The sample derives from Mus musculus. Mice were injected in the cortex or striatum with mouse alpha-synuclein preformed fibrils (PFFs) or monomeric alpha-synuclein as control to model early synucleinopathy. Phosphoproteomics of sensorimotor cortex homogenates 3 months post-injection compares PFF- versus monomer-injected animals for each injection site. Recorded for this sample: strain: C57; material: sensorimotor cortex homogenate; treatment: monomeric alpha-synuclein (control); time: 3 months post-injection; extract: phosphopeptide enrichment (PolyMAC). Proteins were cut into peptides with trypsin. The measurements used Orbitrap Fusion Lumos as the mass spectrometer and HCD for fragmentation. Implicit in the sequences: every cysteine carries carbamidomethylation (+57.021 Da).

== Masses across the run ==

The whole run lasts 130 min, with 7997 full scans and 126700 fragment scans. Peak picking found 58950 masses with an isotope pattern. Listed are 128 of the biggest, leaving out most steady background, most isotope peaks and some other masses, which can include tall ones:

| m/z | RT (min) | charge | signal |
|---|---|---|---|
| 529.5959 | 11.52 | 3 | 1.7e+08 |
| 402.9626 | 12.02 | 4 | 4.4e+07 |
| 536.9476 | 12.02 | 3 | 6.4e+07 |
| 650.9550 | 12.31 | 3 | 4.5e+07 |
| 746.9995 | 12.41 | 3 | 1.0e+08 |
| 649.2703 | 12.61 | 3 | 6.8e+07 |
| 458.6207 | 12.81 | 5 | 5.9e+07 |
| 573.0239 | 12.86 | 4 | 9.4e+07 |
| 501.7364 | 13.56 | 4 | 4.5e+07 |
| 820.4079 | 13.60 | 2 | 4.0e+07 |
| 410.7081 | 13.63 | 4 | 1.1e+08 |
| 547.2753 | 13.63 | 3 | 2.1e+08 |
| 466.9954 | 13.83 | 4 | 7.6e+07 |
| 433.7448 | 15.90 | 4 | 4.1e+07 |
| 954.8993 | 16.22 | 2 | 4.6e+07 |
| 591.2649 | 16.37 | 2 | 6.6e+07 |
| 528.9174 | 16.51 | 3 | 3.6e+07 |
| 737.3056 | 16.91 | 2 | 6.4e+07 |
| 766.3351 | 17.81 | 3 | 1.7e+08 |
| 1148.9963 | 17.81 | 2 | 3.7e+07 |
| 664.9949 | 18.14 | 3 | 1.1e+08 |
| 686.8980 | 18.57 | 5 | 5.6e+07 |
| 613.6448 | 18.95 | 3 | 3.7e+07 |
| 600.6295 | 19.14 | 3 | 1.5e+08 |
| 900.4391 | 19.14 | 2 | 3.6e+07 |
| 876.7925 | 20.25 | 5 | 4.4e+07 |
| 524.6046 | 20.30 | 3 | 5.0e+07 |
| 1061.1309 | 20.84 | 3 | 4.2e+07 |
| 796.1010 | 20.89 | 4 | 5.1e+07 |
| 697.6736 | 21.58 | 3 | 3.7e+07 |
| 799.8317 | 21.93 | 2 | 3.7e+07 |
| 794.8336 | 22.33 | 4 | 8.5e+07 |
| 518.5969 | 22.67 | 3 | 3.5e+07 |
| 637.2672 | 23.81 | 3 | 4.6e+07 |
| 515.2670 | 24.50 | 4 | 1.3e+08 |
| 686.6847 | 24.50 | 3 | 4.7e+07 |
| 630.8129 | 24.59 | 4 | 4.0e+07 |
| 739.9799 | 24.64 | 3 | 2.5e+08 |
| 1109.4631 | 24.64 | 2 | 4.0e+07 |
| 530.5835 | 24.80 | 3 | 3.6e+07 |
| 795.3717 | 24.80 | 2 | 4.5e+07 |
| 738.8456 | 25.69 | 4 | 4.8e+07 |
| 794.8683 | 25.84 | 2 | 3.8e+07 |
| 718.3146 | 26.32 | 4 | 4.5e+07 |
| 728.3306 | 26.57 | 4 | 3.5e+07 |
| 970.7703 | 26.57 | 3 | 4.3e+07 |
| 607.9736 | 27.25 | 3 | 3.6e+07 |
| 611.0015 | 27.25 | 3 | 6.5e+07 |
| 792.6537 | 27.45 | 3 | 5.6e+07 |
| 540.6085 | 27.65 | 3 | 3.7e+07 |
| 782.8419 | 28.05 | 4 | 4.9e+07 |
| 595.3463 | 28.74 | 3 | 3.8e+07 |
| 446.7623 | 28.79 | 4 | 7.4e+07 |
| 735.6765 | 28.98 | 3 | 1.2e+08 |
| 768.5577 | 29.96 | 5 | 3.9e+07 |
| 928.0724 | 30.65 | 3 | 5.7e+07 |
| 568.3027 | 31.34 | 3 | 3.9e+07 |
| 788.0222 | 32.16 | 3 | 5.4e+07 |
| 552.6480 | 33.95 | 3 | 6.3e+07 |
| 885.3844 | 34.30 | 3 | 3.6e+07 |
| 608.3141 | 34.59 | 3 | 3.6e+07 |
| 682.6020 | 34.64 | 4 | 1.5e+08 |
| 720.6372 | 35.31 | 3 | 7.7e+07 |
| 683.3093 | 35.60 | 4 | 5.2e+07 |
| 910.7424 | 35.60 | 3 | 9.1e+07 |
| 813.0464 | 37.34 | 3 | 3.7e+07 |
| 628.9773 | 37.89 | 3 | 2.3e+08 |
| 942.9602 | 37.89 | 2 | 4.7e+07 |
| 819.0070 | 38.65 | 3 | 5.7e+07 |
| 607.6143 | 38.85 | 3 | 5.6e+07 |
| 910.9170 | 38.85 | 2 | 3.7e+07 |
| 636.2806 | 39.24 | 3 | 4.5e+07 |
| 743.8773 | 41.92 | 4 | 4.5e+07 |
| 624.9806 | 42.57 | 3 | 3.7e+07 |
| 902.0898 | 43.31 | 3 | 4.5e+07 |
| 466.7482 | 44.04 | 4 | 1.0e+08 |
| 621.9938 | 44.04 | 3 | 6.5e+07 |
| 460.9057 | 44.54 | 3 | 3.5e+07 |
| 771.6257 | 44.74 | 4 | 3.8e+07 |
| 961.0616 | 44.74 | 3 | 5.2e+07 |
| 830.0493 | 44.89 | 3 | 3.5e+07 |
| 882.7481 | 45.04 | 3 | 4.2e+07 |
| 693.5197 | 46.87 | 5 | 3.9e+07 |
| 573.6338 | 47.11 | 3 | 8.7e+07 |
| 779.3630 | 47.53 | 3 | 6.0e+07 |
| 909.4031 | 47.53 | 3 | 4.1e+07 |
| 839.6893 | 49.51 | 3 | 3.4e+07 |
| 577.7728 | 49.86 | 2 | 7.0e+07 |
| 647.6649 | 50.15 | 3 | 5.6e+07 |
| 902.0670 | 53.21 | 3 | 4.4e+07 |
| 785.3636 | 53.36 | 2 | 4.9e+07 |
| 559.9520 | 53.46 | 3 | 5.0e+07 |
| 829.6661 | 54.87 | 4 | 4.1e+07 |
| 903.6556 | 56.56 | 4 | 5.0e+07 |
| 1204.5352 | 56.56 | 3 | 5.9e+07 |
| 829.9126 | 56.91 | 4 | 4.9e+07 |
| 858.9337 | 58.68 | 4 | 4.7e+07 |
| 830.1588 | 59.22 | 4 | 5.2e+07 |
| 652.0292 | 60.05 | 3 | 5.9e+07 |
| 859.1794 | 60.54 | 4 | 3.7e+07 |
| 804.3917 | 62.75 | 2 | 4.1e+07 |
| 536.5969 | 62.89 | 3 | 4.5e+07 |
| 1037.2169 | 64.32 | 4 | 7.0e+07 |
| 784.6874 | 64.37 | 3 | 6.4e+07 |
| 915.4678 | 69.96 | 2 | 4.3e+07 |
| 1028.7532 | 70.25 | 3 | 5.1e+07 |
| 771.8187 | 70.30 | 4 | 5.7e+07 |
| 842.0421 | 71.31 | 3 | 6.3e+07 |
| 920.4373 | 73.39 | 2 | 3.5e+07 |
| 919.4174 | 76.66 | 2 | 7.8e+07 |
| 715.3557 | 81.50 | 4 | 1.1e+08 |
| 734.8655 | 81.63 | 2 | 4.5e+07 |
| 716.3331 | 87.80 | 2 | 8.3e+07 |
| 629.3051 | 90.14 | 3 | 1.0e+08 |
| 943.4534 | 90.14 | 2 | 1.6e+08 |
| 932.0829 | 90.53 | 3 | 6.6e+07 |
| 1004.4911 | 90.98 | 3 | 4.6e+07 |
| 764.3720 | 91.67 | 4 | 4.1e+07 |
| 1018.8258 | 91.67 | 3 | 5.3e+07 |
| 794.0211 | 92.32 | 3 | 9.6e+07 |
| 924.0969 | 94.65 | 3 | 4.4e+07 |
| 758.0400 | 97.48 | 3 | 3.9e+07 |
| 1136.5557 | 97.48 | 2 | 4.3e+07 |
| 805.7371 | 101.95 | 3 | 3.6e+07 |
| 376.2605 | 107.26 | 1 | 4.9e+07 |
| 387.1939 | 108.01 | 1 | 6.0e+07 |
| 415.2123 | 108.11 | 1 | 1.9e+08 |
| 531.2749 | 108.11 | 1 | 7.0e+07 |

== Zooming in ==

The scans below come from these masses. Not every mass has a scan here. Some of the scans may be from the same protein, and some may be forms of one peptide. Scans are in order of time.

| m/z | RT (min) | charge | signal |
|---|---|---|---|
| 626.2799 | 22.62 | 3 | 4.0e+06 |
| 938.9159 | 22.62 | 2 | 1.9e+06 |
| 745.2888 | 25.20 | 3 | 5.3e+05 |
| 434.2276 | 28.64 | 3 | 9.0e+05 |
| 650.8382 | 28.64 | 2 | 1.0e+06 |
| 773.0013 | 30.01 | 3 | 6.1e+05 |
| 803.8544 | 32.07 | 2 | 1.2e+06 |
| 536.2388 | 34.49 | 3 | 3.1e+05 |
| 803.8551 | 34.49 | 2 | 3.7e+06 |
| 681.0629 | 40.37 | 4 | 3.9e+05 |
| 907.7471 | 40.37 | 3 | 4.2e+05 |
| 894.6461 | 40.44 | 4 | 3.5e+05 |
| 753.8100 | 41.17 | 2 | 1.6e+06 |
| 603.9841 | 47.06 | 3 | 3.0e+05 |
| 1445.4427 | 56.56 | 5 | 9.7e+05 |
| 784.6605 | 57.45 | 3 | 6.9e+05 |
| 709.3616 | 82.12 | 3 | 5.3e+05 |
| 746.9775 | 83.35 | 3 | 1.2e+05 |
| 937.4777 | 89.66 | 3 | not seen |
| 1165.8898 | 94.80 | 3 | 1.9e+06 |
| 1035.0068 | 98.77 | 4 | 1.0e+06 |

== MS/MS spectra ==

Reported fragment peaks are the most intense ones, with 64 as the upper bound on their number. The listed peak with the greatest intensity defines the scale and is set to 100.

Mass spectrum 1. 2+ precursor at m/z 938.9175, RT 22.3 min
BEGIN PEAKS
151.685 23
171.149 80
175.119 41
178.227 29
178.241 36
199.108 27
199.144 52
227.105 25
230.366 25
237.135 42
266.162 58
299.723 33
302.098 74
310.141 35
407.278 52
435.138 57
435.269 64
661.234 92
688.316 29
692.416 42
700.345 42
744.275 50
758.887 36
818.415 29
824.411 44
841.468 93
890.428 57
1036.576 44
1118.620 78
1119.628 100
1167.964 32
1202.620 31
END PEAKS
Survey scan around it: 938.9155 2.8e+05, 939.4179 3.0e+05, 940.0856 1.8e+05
First choice: VVVHKETEIT[Phospho]PEDGED (confidence 0.85); or VVVHKET[Phospho]EITPEDGED (confidence 0.05)
The doubt is over which residue is modified.
Protein: Band 4.1-like protein 3 (Epb41l3, Q9WV92)
Annotation for the first candidate:
mz,ion
1119.63,b10-H3PO4 isotope
661.23,y6
171.15,a2
1118.62,b10-H3PO4
302.10,y3-H2O
435.27,b4
266.16,internal-HK
435.14,y4
199.14,b2
407.28,a4
744.28,y7-H3PO4
692.42,b6
237.14,internal-VH
758.89,b14-H3PO4++
199.11,internal-PE-CO
227.11,internal-PE

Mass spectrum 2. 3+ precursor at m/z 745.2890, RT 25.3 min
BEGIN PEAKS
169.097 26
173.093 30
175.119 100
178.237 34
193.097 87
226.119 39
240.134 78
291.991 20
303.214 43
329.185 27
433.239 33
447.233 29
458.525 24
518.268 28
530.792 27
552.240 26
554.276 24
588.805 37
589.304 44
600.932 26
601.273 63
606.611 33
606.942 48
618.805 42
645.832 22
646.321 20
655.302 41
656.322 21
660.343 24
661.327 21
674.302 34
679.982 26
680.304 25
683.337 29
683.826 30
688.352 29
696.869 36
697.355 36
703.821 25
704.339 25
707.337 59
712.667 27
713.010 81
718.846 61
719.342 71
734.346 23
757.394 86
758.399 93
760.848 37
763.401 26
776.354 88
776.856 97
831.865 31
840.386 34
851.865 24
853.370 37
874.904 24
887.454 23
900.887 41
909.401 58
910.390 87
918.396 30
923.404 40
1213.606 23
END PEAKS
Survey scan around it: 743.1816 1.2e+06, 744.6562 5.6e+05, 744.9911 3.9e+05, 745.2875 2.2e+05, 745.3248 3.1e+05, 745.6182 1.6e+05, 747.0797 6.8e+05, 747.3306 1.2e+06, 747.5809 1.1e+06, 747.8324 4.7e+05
First choice: GYS[Phospho]S[Phospho]QDAEEQDREFEKR (confidence 0.65); or GY[Phospho]SS[Phospho]QDAEEQDREFEKR (confidence 0.25); or GY[Phospho]S[Phospho]SQDAEEQDREFEKR (confidence 0.10)
The doubt is over which residue is modified.
Protein: 182 kDa tankyrase-1-binding protein (Tnks1bp1, P58871)
Annotation for the first candidate:
mz,ion
175.12,y1
776.86,y12++ isotope
776.35,y12++
193.10,a2
719.34,y11++ isotope
718.85,y11++
303.21,y2
618.81,y9++
840.39,y13++
831.87,y13-NH3++
874.90,y14-H3PO4++
554.28,y8++

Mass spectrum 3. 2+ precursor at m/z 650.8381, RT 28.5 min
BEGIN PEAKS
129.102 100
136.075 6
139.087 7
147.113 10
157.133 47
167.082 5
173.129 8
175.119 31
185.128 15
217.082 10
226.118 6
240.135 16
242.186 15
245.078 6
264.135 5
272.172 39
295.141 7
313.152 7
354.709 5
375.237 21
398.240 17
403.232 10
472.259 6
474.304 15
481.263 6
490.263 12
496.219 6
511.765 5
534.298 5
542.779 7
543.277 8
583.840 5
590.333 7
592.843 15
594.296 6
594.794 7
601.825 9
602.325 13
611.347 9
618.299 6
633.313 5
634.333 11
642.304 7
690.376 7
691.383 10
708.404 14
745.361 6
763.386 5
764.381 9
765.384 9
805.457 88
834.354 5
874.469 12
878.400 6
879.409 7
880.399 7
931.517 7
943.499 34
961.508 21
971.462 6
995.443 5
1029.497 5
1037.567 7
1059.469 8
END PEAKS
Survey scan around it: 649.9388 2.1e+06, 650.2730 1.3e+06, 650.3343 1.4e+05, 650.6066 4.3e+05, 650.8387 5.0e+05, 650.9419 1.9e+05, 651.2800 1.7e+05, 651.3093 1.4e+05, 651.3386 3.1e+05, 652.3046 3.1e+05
First choice: LKSS[Phospho]PPPLEPR (confidence 0.90); or LKS[Phospho]SPPPLEPR (confidence 0.05)
The doubt is over which residue is modified.
Protein: Glutamate receptor interacting protein 2 (Grip2, G3XA20)
Annotation for the first candidate:
mz,ion
805.46,y7
272.17,y2
175.12,y1
961.51,y9-H3PO4
398.24,b4-H3PO4
242.19,b2
708.40,y6
874.47,y8-H3PO4
403.23,y7++
691.38,y6-NH3
611.35,y5
594.79,y10++ isotope
931.52,b9-H3PO4
481.26,y9-H3PO4++
496.22,b4
594.30,y10++
1029.50,b9
354.71,y6++

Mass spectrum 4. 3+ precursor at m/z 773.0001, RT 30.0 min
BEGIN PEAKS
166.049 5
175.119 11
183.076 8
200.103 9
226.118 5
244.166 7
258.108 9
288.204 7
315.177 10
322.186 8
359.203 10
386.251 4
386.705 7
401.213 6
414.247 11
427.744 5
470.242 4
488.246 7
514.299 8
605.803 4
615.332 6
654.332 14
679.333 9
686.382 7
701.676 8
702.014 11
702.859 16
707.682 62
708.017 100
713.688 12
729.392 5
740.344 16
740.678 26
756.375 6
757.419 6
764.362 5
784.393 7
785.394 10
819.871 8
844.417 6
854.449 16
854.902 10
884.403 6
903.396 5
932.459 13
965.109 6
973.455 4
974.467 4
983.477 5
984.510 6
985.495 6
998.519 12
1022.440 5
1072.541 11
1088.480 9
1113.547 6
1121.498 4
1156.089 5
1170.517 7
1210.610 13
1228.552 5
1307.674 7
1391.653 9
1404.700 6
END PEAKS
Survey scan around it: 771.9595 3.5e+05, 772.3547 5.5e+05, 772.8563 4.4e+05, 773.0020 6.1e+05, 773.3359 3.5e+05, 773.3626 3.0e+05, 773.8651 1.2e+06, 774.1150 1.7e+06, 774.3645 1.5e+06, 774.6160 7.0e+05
First choice: ASRVPS[Phospho]S[Phospho]DEEVVEEPQSRR (confidence 0.90)
Protein: 182 kDa tankyrase-1-binding protein (Tnks1bp1, P58871)
Annotation:
mz,ion
740.68,parent-H3PO4+++ isotope
740.34,parent-H3PO4+++
1210.61,y10-H2O
414.25,b4
175.12,y1
315.18,b3
679.33,y11++
322.19,y5++
386.71,y6++
903.40,y15-H3PO4++
983.48,y8-NH3
386.25,a4
605.80,y10-H2O++

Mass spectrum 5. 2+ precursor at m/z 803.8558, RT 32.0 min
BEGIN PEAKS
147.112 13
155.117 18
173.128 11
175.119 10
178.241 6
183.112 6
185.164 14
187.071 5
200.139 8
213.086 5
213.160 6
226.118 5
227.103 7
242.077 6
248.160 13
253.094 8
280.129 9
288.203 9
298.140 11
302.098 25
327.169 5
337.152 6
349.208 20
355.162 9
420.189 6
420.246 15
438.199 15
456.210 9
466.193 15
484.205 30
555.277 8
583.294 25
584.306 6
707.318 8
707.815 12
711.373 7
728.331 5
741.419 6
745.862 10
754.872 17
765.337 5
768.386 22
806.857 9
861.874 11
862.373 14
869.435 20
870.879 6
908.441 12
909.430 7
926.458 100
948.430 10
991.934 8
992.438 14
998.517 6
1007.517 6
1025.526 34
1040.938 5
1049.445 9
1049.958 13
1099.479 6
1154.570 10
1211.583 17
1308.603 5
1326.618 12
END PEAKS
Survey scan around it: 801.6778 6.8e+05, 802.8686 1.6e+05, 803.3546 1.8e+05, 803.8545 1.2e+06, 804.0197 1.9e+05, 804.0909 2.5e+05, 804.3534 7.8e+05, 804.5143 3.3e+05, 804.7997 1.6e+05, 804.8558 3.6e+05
First choice: S[Phospho]LDGEVGTGQYATTK (confidence 0.99)
Protein: a variant or close relative of Band 4.1-like protein 3 (Epb41l3, Q9WV92)
Annotation:
mz,ion
926.46,y9
1025.53,y10
484.21,b5-H3PO4
302.10,internal-DGE
768.39,y7
349.21,y3
869.44,y8
1211.58,y12
754.87,parent-H3PO4++
420.25,y4
147.11,y1
248.16,y2
908.44,y9-H2O
1326.62,y13
298.14,b3-H3PO4
1154.57,y11
355.16,b4-H3PO4
253.09,a2
711.37,y6
909.43,y9-NH3
183.11,b2-H3PO4
1007.52,y10-H2O
420.19,internal-GQYA
187.07,internal-GE
1308.60,y13-H2O

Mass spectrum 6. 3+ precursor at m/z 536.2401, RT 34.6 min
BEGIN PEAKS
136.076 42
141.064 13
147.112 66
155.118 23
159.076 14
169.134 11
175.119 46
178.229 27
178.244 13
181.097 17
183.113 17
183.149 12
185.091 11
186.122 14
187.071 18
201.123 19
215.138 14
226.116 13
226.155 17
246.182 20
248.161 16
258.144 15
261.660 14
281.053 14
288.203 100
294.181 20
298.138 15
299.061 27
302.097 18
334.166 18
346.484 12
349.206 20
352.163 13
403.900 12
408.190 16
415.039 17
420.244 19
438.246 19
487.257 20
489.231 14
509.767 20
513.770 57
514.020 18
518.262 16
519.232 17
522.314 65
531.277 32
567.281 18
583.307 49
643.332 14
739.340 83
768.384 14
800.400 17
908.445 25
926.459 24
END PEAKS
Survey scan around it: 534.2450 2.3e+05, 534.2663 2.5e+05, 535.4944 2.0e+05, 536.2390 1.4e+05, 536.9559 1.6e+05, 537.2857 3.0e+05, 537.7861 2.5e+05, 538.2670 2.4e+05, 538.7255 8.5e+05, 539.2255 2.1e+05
The same neutral mass as scan 5, at another charge, but 3 min later. Recurring here: scan 5's y1, y2, y3, y4, y7 and y9.
First choice: S[Phospho]LDGEVGTGQYATTK (confidence 0.90); or SLDGEVGT[Phospho]GQYATTK (confidence 0.10)
The doubt is over which residue is modified.
Protein: a variant or close relative of Band 4.1-like protein 3 (Epb41l3, Q9WV92)
Annotation for the first candidate:
mz,ion
147.11,y1
583.31,y5
136.08,imm. Y
908.45,y9-H2O
926.46,y9
349.21,y3
420.24,y4
302.10,internal-DGE
183.11,b2-H3PO4
248.16,y2
258.14,internal-VGT
298.14,b3-H3PO4
768.38,y7

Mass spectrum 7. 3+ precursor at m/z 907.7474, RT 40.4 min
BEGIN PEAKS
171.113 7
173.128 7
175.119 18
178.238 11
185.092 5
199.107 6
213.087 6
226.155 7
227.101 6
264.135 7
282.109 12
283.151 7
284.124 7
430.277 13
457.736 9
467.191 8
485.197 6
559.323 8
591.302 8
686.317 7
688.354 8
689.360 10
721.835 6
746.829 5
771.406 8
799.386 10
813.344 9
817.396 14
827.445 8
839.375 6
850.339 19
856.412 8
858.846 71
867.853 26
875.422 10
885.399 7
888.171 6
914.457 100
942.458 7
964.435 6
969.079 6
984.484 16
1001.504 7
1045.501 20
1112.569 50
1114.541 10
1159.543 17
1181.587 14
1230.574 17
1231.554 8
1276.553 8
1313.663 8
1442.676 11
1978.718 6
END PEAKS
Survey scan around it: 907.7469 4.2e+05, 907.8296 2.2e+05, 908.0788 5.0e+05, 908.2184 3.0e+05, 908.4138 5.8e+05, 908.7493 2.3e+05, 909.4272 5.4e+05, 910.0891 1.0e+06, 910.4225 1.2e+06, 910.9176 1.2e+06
First choice: VADEDRLGQKS[Phospho]PDANMPEEEGVVR (confidence 0.99)
Protein: CapZ-interacting protein (Rcsd1, Q3UZA1)
Annotation:
mz,ion
914.46,y8
1112.57,b10
1045.50,y9
175.12,y1
1159.54,y10
1230.57,y11
984.48,b9
1181.59,b11-H3PO4
817.40,y7
430.28,y4
1442.68,y13
799.39,b7
457.74,y8++
591.30,b11-H3PO4++
559.32,y5
856.41,b8
771.41,a7
688.35,y6
686.32,b6
171.11,b2
284.12,internal-PDA
213.09,internal-PD
199.11,internal-PE-CO
721.84,y13++
839.38,b8-NH3
227.10,internal-PE
185.09,internal-PD-CO

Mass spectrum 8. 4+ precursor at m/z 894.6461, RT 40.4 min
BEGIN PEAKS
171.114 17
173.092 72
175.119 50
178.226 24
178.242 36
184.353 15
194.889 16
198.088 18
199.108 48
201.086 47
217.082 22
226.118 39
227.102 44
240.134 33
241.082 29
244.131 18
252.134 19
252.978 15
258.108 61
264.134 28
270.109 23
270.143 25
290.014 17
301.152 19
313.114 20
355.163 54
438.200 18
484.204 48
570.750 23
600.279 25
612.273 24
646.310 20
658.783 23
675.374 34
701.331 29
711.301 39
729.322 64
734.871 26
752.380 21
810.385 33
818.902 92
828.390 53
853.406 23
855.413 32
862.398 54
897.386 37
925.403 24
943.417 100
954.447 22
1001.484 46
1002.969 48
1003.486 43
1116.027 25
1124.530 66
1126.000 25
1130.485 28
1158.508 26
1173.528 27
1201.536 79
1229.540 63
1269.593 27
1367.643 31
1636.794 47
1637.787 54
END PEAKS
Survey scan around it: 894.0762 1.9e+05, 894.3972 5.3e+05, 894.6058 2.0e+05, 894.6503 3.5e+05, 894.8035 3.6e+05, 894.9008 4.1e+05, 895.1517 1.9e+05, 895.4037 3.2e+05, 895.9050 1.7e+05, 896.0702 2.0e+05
First choice: EQRGEEVDQSAPEQEQPATVS[Phospho]HEEEQASTIR selected as M+1 (confidence 0.55); or EQRGEEVDQSAPEQEQPAT[Phospho]VSHEEEQASTIR selected as M+1 (confidence 0.30)
The doubt is over which residue is modified.
Protein: Band 4.1-like protein 3 (Epb41l3, Q9WV92)
Annotation for the first candidate:
mz,ion
943.42,b8
818.90,y15-H3PO4++
1124.53,y20-H3PO4++
729.32,b6
1229.54,b11
258.11,b2
355.16,internal-PEQ
1637.79,y15-H3PO4 isotope
828.39,b7
175.12,y1
484.20,internal-PEQE
1636.79,y15-H3PO4
711.30,b6-H2O
675.37,y6
810.39,b7-H2O
1367.64,y12-H3PO4
241.08,b2-NH3
1173.53,y20++
734.87,y13-H3PO4++
1158.51,b10
600.28,b5
925.40,b8-H2O
570.75,b10-H2O++

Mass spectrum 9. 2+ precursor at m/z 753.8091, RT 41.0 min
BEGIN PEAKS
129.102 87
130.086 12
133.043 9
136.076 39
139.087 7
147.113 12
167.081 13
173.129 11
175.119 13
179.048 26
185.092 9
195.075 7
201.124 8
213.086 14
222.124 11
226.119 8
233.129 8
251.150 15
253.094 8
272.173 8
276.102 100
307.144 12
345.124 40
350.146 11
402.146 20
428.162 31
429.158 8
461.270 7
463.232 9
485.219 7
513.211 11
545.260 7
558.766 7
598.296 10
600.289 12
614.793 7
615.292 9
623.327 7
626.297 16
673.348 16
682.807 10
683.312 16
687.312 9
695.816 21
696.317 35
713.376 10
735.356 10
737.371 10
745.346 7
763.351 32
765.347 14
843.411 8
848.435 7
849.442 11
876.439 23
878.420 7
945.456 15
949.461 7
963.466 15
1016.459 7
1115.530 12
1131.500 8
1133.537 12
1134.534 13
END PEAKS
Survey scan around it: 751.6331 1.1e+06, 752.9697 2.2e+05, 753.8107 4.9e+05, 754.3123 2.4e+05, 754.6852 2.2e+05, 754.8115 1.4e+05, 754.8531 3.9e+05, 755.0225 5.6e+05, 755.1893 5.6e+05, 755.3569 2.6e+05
First choice: YPDHLHISTS[Phospho]PC (confidence 0.80); or YPDHLHIST[Phospho]SPC (confidence 0.15)
The doubt is over which residue is modified.
Protein: Voltage-dependent calcium channel gamma-7 subunit (Cacng7, P62956)
Annotation for the first candidate:
mz,ion
276.10,y2
345.12,y3-H3PO4
136.08,imm. Y
763.35,b6
179.05,y1
876.44,b7
626.30,b5
963.47,b8
945.46,b8-H2O
1134.53,b10-H3PO4 isotope
600.29,internal-PDHLH
1133.54,b10-H3PO4
350.15,internal-PDH
513.21,b4
735.36,a6
598.30,a5
713.38,internal-PDHLHI
133.04,imm. C(cam)
463.23,internal-PDHL
233.13,a2
745.35,b6-H2O

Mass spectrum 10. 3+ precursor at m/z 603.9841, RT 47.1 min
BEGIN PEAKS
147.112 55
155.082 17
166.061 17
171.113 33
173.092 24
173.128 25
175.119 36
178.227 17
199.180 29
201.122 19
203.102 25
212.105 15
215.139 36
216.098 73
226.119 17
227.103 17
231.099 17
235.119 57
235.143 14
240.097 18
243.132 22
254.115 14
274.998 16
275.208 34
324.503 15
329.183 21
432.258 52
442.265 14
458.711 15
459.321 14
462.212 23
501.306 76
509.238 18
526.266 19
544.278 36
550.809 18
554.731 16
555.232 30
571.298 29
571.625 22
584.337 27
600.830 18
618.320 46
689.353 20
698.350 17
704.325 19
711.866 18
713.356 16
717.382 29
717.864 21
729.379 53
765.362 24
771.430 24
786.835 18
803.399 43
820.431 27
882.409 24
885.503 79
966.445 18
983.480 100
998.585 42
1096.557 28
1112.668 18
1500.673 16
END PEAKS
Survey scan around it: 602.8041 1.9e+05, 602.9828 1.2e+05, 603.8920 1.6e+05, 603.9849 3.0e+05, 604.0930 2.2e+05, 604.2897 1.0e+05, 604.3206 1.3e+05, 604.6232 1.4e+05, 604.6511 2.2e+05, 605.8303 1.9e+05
First choice: GISQTNLITTVT[Phospho]PEKK (confidence 0.85)
Protein: Band 4.1-like protein 3 (Epb41l3, Q9WV92)
Annotation:
mz,ion
983.48,y8
885.50,y8-H3PO4
501.31,y4
147.11,y1
998.59,y9-H3PO4
275.21,y2
171.11,b2
1096.56,y9
820.43,y14++
584.34,y5-H3PO4
771.43,y14-H3PO4++
329.18,internal-ISQ
966.45,y8-NH3
442.27,internal-TNLI

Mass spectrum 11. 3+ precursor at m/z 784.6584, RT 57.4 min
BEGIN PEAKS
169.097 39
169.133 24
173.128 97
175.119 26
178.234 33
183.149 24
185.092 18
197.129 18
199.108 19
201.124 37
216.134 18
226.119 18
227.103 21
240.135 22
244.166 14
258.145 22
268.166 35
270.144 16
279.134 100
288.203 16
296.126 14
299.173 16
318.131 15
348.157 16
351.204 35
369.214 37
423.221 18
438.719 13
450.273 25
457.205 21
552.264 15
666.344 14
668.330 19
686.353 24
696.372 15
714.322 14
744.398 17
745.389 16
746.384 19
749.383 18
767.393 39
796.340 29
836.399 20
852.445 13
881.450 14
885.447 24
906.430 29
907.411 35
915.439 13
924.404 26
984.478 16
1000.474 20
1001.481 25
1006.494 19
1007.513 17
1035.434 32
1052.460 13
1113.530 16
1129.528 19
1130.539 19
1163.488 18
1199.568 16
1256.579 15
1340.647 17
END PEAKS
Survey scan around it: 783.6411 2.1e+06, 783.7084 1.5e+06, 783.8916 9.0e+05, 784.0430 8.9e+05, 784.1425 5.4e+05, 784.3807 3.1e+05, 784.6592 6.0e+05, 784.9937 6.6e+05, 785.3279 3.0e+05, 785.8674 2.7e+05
First choice: SLSSGFS[Phospho]PEEAQQQDEEFEK (confidence 0.75); or SLS[Phospho]SGFSPEEAQQQDEEFEK (confidence 0.10); or SLSS[Phospho]GFSPEEAQQQDEEFEK (confidence 0.05)
The doubt is over which residue is modified.
Protein: 182 kDa tankyrase-1-binding protein (Tnks1bp1, P58871)
Annotation for the first candidate:
mz,ion
173.13,a2
201.12,b2
1035.43,y8-NH3
796.34,y6
924.40,y7
258.15,y2-H2O
457.21,internal-EAQQ
1163.49,y9-NH3
423.22,y3
270.14,b3-H2O
552.26,y4
1052.46,y8

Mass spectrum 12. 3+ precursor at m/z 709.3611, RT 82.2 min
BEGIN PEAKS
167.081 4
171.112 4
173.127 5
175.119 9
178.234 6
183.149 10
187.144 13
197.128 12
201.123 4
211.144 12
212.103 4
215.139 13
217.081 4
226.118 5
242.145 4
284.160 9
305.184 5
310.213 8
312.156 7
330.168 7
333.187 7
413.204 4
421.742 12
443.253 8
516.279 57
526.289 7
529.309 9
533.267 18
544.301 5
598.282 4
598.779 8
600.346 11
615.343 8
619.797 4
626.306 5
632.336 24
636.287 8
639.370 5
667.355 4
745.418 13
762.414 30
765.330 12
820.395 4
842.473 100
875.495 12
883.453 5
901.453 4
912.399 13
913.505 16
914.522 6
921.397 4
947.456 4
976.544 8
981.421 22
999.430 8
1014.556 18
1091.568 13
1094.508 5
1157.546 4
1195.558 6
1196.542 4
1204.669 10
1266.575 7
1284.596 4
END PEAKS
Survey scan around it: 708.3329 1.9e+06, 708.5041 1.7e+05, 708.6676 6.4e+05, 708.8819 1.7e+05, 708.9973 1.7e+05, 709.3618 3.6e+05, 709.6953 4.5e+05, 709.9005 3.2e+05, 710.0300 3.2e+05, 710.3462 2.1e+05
First choice: ARS[Phospho]IQEFSLTAPLVAESAR (confidence 0.99)
Protein: Platelet glycoprotein Ib beta chain (Gp1bb, P56400)
Annotation:
mz,ion
842.47,y8
632.34,y6
981.42,b8-H2O
533.27,y5
1014.56,y10
913.51,y9
745.42,y7
912.40,b7
765.33,b6
421.74,y8++
211.14,internal-PL
183.15,internal-PL-CO
175.12,y1
310.21,internal-PLV
636.29,b5
999.43,b8
333.19,y3
1195.56,b10-H2O
1094.51,b9-H2O
173.13,internal-SL-CO
667.36,b6-H3PO4
901.45,b8-H3PO4
217.08,internal-ES
598.28,b10-H2O++
1284.60,b11
201.12,internal-SL
1196.54,b10-NH3
171.11,internal-VA
Likely co-fragmented peptide: LTLDTIFVPNTGK, charge 2, m/z 709.90; its peaks: b2 215.14, y3 305.18, b4 443.25, y5 516.28, b5 544.30, y6 615.34, y7 762.41, y8 875.50, y9 976.54, y10 1091.57

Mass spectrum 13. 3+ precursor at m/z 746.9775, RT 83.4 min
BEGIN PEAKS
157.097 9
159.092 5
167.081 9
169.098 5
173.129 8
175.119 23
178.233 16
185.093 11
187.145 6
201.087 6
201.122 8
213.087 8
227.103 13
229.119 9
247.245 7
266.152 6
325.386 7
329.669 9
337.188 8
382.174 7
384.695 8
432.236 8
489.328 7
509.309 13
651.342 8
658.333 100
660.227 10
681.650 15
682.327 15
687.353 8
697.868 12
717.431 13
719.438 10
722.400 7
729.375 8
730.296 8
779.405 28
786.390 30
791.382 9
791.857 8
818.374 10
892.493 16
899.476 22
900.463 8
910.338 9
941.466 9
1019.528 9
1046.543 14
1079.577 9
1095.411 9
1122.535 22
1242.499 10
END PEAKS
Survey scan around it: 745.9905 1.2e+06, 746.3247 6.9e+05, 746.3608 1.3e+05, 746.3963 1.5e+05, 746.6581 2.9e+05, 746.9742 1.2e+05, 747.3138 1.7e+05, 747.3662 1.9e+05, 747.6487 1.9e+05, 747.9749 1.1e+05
First choice: LSDCS[Phospho]DYSGQFLQPEAWR (confidence 0.55); or LSDCSDYS[Phospho]GQFLQPEAWR (confidence 0.30); or LS[Phospho]DCSDYSGQFLQPEAWR (confidence 0.10)
The doubt is over which residue is modified.
Protein: Voltage-dependent calcium channel gamma-7 subunit (Cacng7, P62956)
Annotation for the first candidate:
mz,ion
658.33,y5
786.39,y6
175.12,y1
899.48,y7
1046.54,y8
227.10,internal-PE
660.23,b6-H3PO4
329.67,y5++
1095.41,b10-H3PO4
384.70,y6-H2O++
432.24,y3
173.13,a2
201.12,b2
201.09,internal-EA
159.09,imm. W

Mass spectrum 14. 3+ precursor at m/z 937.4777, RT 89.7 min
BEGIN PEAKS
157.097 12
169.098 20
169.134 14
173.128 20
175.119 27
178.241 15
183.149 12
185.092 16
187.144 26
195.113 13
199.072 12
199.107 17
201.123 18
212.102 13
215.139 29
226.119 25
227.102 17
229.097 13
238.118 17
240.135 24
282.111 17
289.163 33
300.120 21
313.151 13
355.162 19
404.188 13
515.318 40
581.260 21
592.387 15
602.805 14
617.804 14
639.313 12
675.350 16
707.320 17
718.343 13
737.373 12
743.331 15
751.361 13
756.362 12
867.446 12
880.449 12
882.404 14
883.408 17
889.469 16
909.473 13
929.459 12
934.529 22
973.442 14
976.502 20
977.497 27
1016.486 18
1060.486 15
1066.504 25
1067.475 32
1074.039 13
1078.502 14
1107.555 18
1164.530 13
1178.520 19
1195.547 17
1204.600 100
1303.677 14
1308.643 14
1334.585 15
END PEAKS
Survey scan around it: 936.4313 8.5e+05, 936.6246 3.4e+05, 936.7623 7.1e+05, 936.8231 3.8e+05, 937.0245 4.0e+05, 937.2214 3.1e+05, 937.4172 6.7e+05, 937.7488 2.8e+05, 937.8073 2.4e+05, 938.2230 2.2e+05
First choice: IKS[Phospho]PAISTENISSVVPMSTLCPLGTK (confidence 0.80); or IKSPAIS[Phospho]TENISSVVPMSTLCPLGTK (confidence 0.05)
The doubt is over which residue is modified.
Protein: RAS guanyl-releasing protein 1 (Rasgrp1, Q9Z1S3)
Annotation for the first candidate:
mz,ion
1204.60,y11
515.32,y5
976.50,y9
201.12,y4-NH3++
1107.56,y10
889.47,y8
675.35,y6
592.39,b6-H3PO4
602.81,y11++
617.80,b11++
1303.68,y12

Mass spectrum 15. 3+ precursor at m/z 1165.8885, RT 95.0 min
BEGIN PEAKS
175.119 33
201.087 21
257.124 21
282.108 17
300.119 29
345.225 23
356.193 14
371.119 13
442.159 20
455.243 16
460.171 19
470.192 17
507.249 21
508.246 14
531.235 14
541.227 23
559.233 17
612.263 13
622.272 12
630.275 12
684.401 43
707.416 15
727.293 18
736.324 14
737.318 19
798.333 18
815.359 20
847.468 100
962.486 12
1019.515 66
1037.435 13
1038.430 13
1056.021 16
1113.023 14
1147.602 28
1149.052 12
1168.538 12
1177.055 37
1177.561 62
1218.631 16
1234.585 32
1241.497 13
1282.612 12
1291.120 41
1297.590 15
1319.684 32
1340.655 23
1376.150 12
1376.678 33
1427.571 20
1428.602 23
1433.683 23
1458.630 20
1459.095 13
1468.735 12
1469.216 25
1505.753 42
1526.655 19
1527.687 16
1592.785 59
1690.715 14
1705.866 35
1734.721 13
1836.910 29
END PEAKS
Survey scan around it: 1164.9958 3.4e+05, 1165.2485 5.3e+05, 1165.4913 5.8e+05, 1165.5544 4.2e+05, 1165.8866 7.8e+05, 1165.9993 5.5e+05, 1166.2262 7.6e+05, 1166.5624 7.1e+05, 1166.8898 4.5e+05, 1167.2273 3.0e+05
First choice: AEGSDVANAVLDGADCIMLSGETAKGDYPLEAVR selected as M+1 (confidence 0.90)
Protein: Pyruvate kinase PKM (Pkm, P52480)
Annotation:
mz,ion
847.47,y7
1019.52,y9
1177.56,y22++ isotope
1592.79,y15
684.40,y6
1505.75,y14
1291.12,y24++
1177.06,y22++
1705.87,y16
175.12,y1
1234.59,y23++
1319.68,y12
1836.91,y17
1147.60,y10
541.23,b6-H2O
1340.66,y25++
345.23,y3
257.12,internal-ANA
201.09,b2
815.36,b9
442.16,b5-H2O
460.17,b5
798.33,b9-NH3
727.29,b8-NH3
559.23,b6
1218.63,y11
356.19,internal-VANA
1113.02,y20++
531.24,a6
612.26,b7-H2O
630.28,b7
1168.54,y22-NH3++
1468.74,y28++
1282.61,y24-NH3++
1376.15,y26++
962.49,y8

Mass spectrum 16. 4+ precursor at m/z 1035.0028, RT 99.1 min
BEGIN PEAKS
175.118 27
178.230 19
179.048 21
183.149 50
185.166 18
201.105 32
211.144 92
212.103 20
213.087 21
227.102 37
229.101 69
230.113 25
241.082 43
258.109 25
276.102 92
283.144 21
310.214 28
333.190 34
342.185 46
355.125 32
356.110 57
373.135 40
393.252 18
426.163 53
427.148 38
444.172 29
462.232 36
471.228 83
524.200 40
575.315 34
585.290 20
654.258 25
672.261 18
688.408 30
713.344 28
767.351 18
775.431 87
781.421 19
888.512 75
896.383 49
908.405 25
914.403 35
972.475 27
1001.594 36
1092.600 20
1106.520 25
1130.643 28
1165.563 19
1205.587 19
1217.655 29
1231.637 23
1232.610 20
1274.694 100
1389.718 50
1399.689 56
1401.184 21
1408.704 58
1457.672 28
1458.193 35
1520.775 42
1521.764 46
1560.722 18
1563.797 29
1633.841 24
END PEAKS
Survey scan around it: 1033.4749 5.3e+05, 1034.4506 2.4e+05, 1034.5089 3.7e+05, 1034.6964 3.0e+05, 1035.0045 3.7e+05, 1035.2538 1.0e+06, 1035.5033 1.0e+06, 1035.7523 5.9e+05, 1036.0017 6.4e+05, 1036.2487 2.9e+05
First choice: QEDAPMIEPLVPEETKQS[Phospho]SGEKLMDGSEILSLLESAR (confidence 0.45); or QEDAPMIEPLVPEETKQSS[Phospho]GEKLMDGSEILSLLESAR (confidence 0.40); or QEDAPMIEPLVPEET[Phospho]KQSSGEKLMDGSEILSLLESAR (confidence 0.10)
The doubt is over which residue is modified.
Protein: Band 4.1-like protein 3 (Epb41l3, Q9WV92)
Annotation for the first candidate:
mz,ion
1274.69,y12
211.14,internal-PL
775.43,y7
471.23,internal-PMIE
888.51,y8
229.10,internal-PM
1408.70,y26-H3PO4++
356.11,b3-NH3
426.16,b4-H2O
1389.72,y13
183.15,internal-PL-CO
896.38,b8-H2O
342.19,internal-PMI
241.08,b2-NH3
1520.78,y14
524.20,b5-NH3
373.14,b3
427.15,b4-NH3
227.10,internal-EP
462.23,y4
1001.59,y9
914.40,b8
575.32,y5
333.19,y3
201.11,internal-PM-CO
355.13,b3-H2O
688.41,y6
444.17,b4
1217.66,y11
1563.80,y28++
1457.67,y26++
1130.64,y10
713.34,internal-PEETKQ
310.21,internal-PLV
175.12,y1
230.11,a2
258.11,b2
1106.52,b10-H2O
654.26,b6-H2O
1633.84,y15
585.29,internal-PEETK
1205.59,b11-H2O
1165.56,y21++
672.26,b6
767.35,b7-H2O
1560.72,b14-H2O

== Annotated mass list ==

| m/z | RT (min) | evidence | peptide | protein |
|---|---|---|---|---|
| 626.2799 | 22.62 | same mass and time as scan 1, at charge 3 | VVVHKETEIT[Phospho]PEDGED (site uncertain) | Epb41l3 |
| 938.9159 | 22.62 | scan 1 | VVVHKETEIT[Phospho]PEDGED (site uncertain) | Epb41l3 |
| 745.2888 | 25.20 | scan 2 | GYS[Phospho]S[Phospho]QDAEEQDREFEKR (site uncertain) | Tnks1bp1 |
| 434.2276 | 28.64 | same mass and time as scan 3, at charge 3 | LKSS[Phospho]PPPLEPR (site uncertain) | Grip2 |
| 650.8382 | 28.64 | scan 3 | LKSS[Phospho]PPPLEPR (site uncertain) | Grip2 |
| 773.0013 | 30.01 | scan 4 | ASRVPS[Phospho]S[Phospho]DEEVVEEPQSRR | Tnks1bp1 |
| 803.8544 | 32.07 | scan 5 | S[Phospho]LDGEVGTGQYATTK | a variant or close relative of Epb41l3 |
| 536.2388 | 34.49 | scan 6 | S[Phospho]LDGEVGTGQYATTK (site uncertain) | a variant or close relative of Epb41l3 |
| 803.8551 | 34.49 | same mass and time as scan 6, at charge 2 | S[Phospho]LDGEVGTGQYATTK (site uncertain) | a variant or close relative of Epb41l3 |
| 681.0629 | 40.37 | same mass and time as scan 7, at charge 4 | VADEDRLGQKS[Phospho]PDANMPEEEGVVR | Rcsd1 |
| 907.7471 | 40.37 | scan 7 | VADEDRLGQKS[Phospho]PDANMPEEEGVVR | Rcsd1 |
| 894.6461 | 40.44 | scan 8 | EQRGEEVDQSAPEQEQPATVS[Phospho]HEEEQASTIR selected as M+1 (site uncertain) | Epb41l3 |
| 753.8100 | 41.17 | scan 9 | YPDHLHISTS[Phospho]PC (site uncertain) | Cacng7 |
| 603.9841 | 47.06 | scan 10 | GISQTNLITTVT[Phospho]PEKK | Epb41l3 |
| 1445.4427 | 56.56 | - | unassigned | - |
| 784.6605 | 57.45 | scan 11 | SLSSGFS[Phospho]PEEAQQQDEEFEK (site uncertain) | Tnks1bp1 |
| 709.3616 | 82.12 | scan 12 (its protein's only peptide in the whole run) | ARS[Phospho]IQEFSLTAPLVAESAR | Gp1bb (rests on one peptide) |
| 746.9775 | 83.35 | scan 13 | LSDCS[Phospho]DYSGQFLQPEAWR (site uncertain) | Cacng7 |
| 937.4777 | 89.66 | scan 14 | IKS[Phospho]PAISTENISSVVPMSTLCPLGTK (site uncertain) | Rasgrp1 |
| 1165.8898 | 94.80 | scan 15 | AEGSDVANAVLDGADCIMLSGETAKGDYPLEAVR selected as M+1 | Pkm |
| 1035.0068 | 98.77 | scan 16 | QEDAPMIEPLVPEETKQS[Phospho]SGEKLMDGSEILSLLESAR (site uncertain) | Epb41l3 |

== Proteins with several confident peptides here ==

- Scans 1, 5, 6, 8, 10 and 16: 5 peptides of Band 4.1-like protein 3 (Epb41l3, Q9WV92) or of its close relatives.
- Scans 2, 4 and 11: 3 peptides of 182 kDa tankyrase-1-binding protein (Tnks1bp1, P58871). These scans cover residues 909-925, 974-993 and 1606-1624 of its 1720 residues.
- Scans 9 and 13: 2 peptides of Voltage-dependent calcium channel gamma-7 subunit (Cacng7, P62956). These scans cover residues 221-238 and 264-275 of its 275 residues.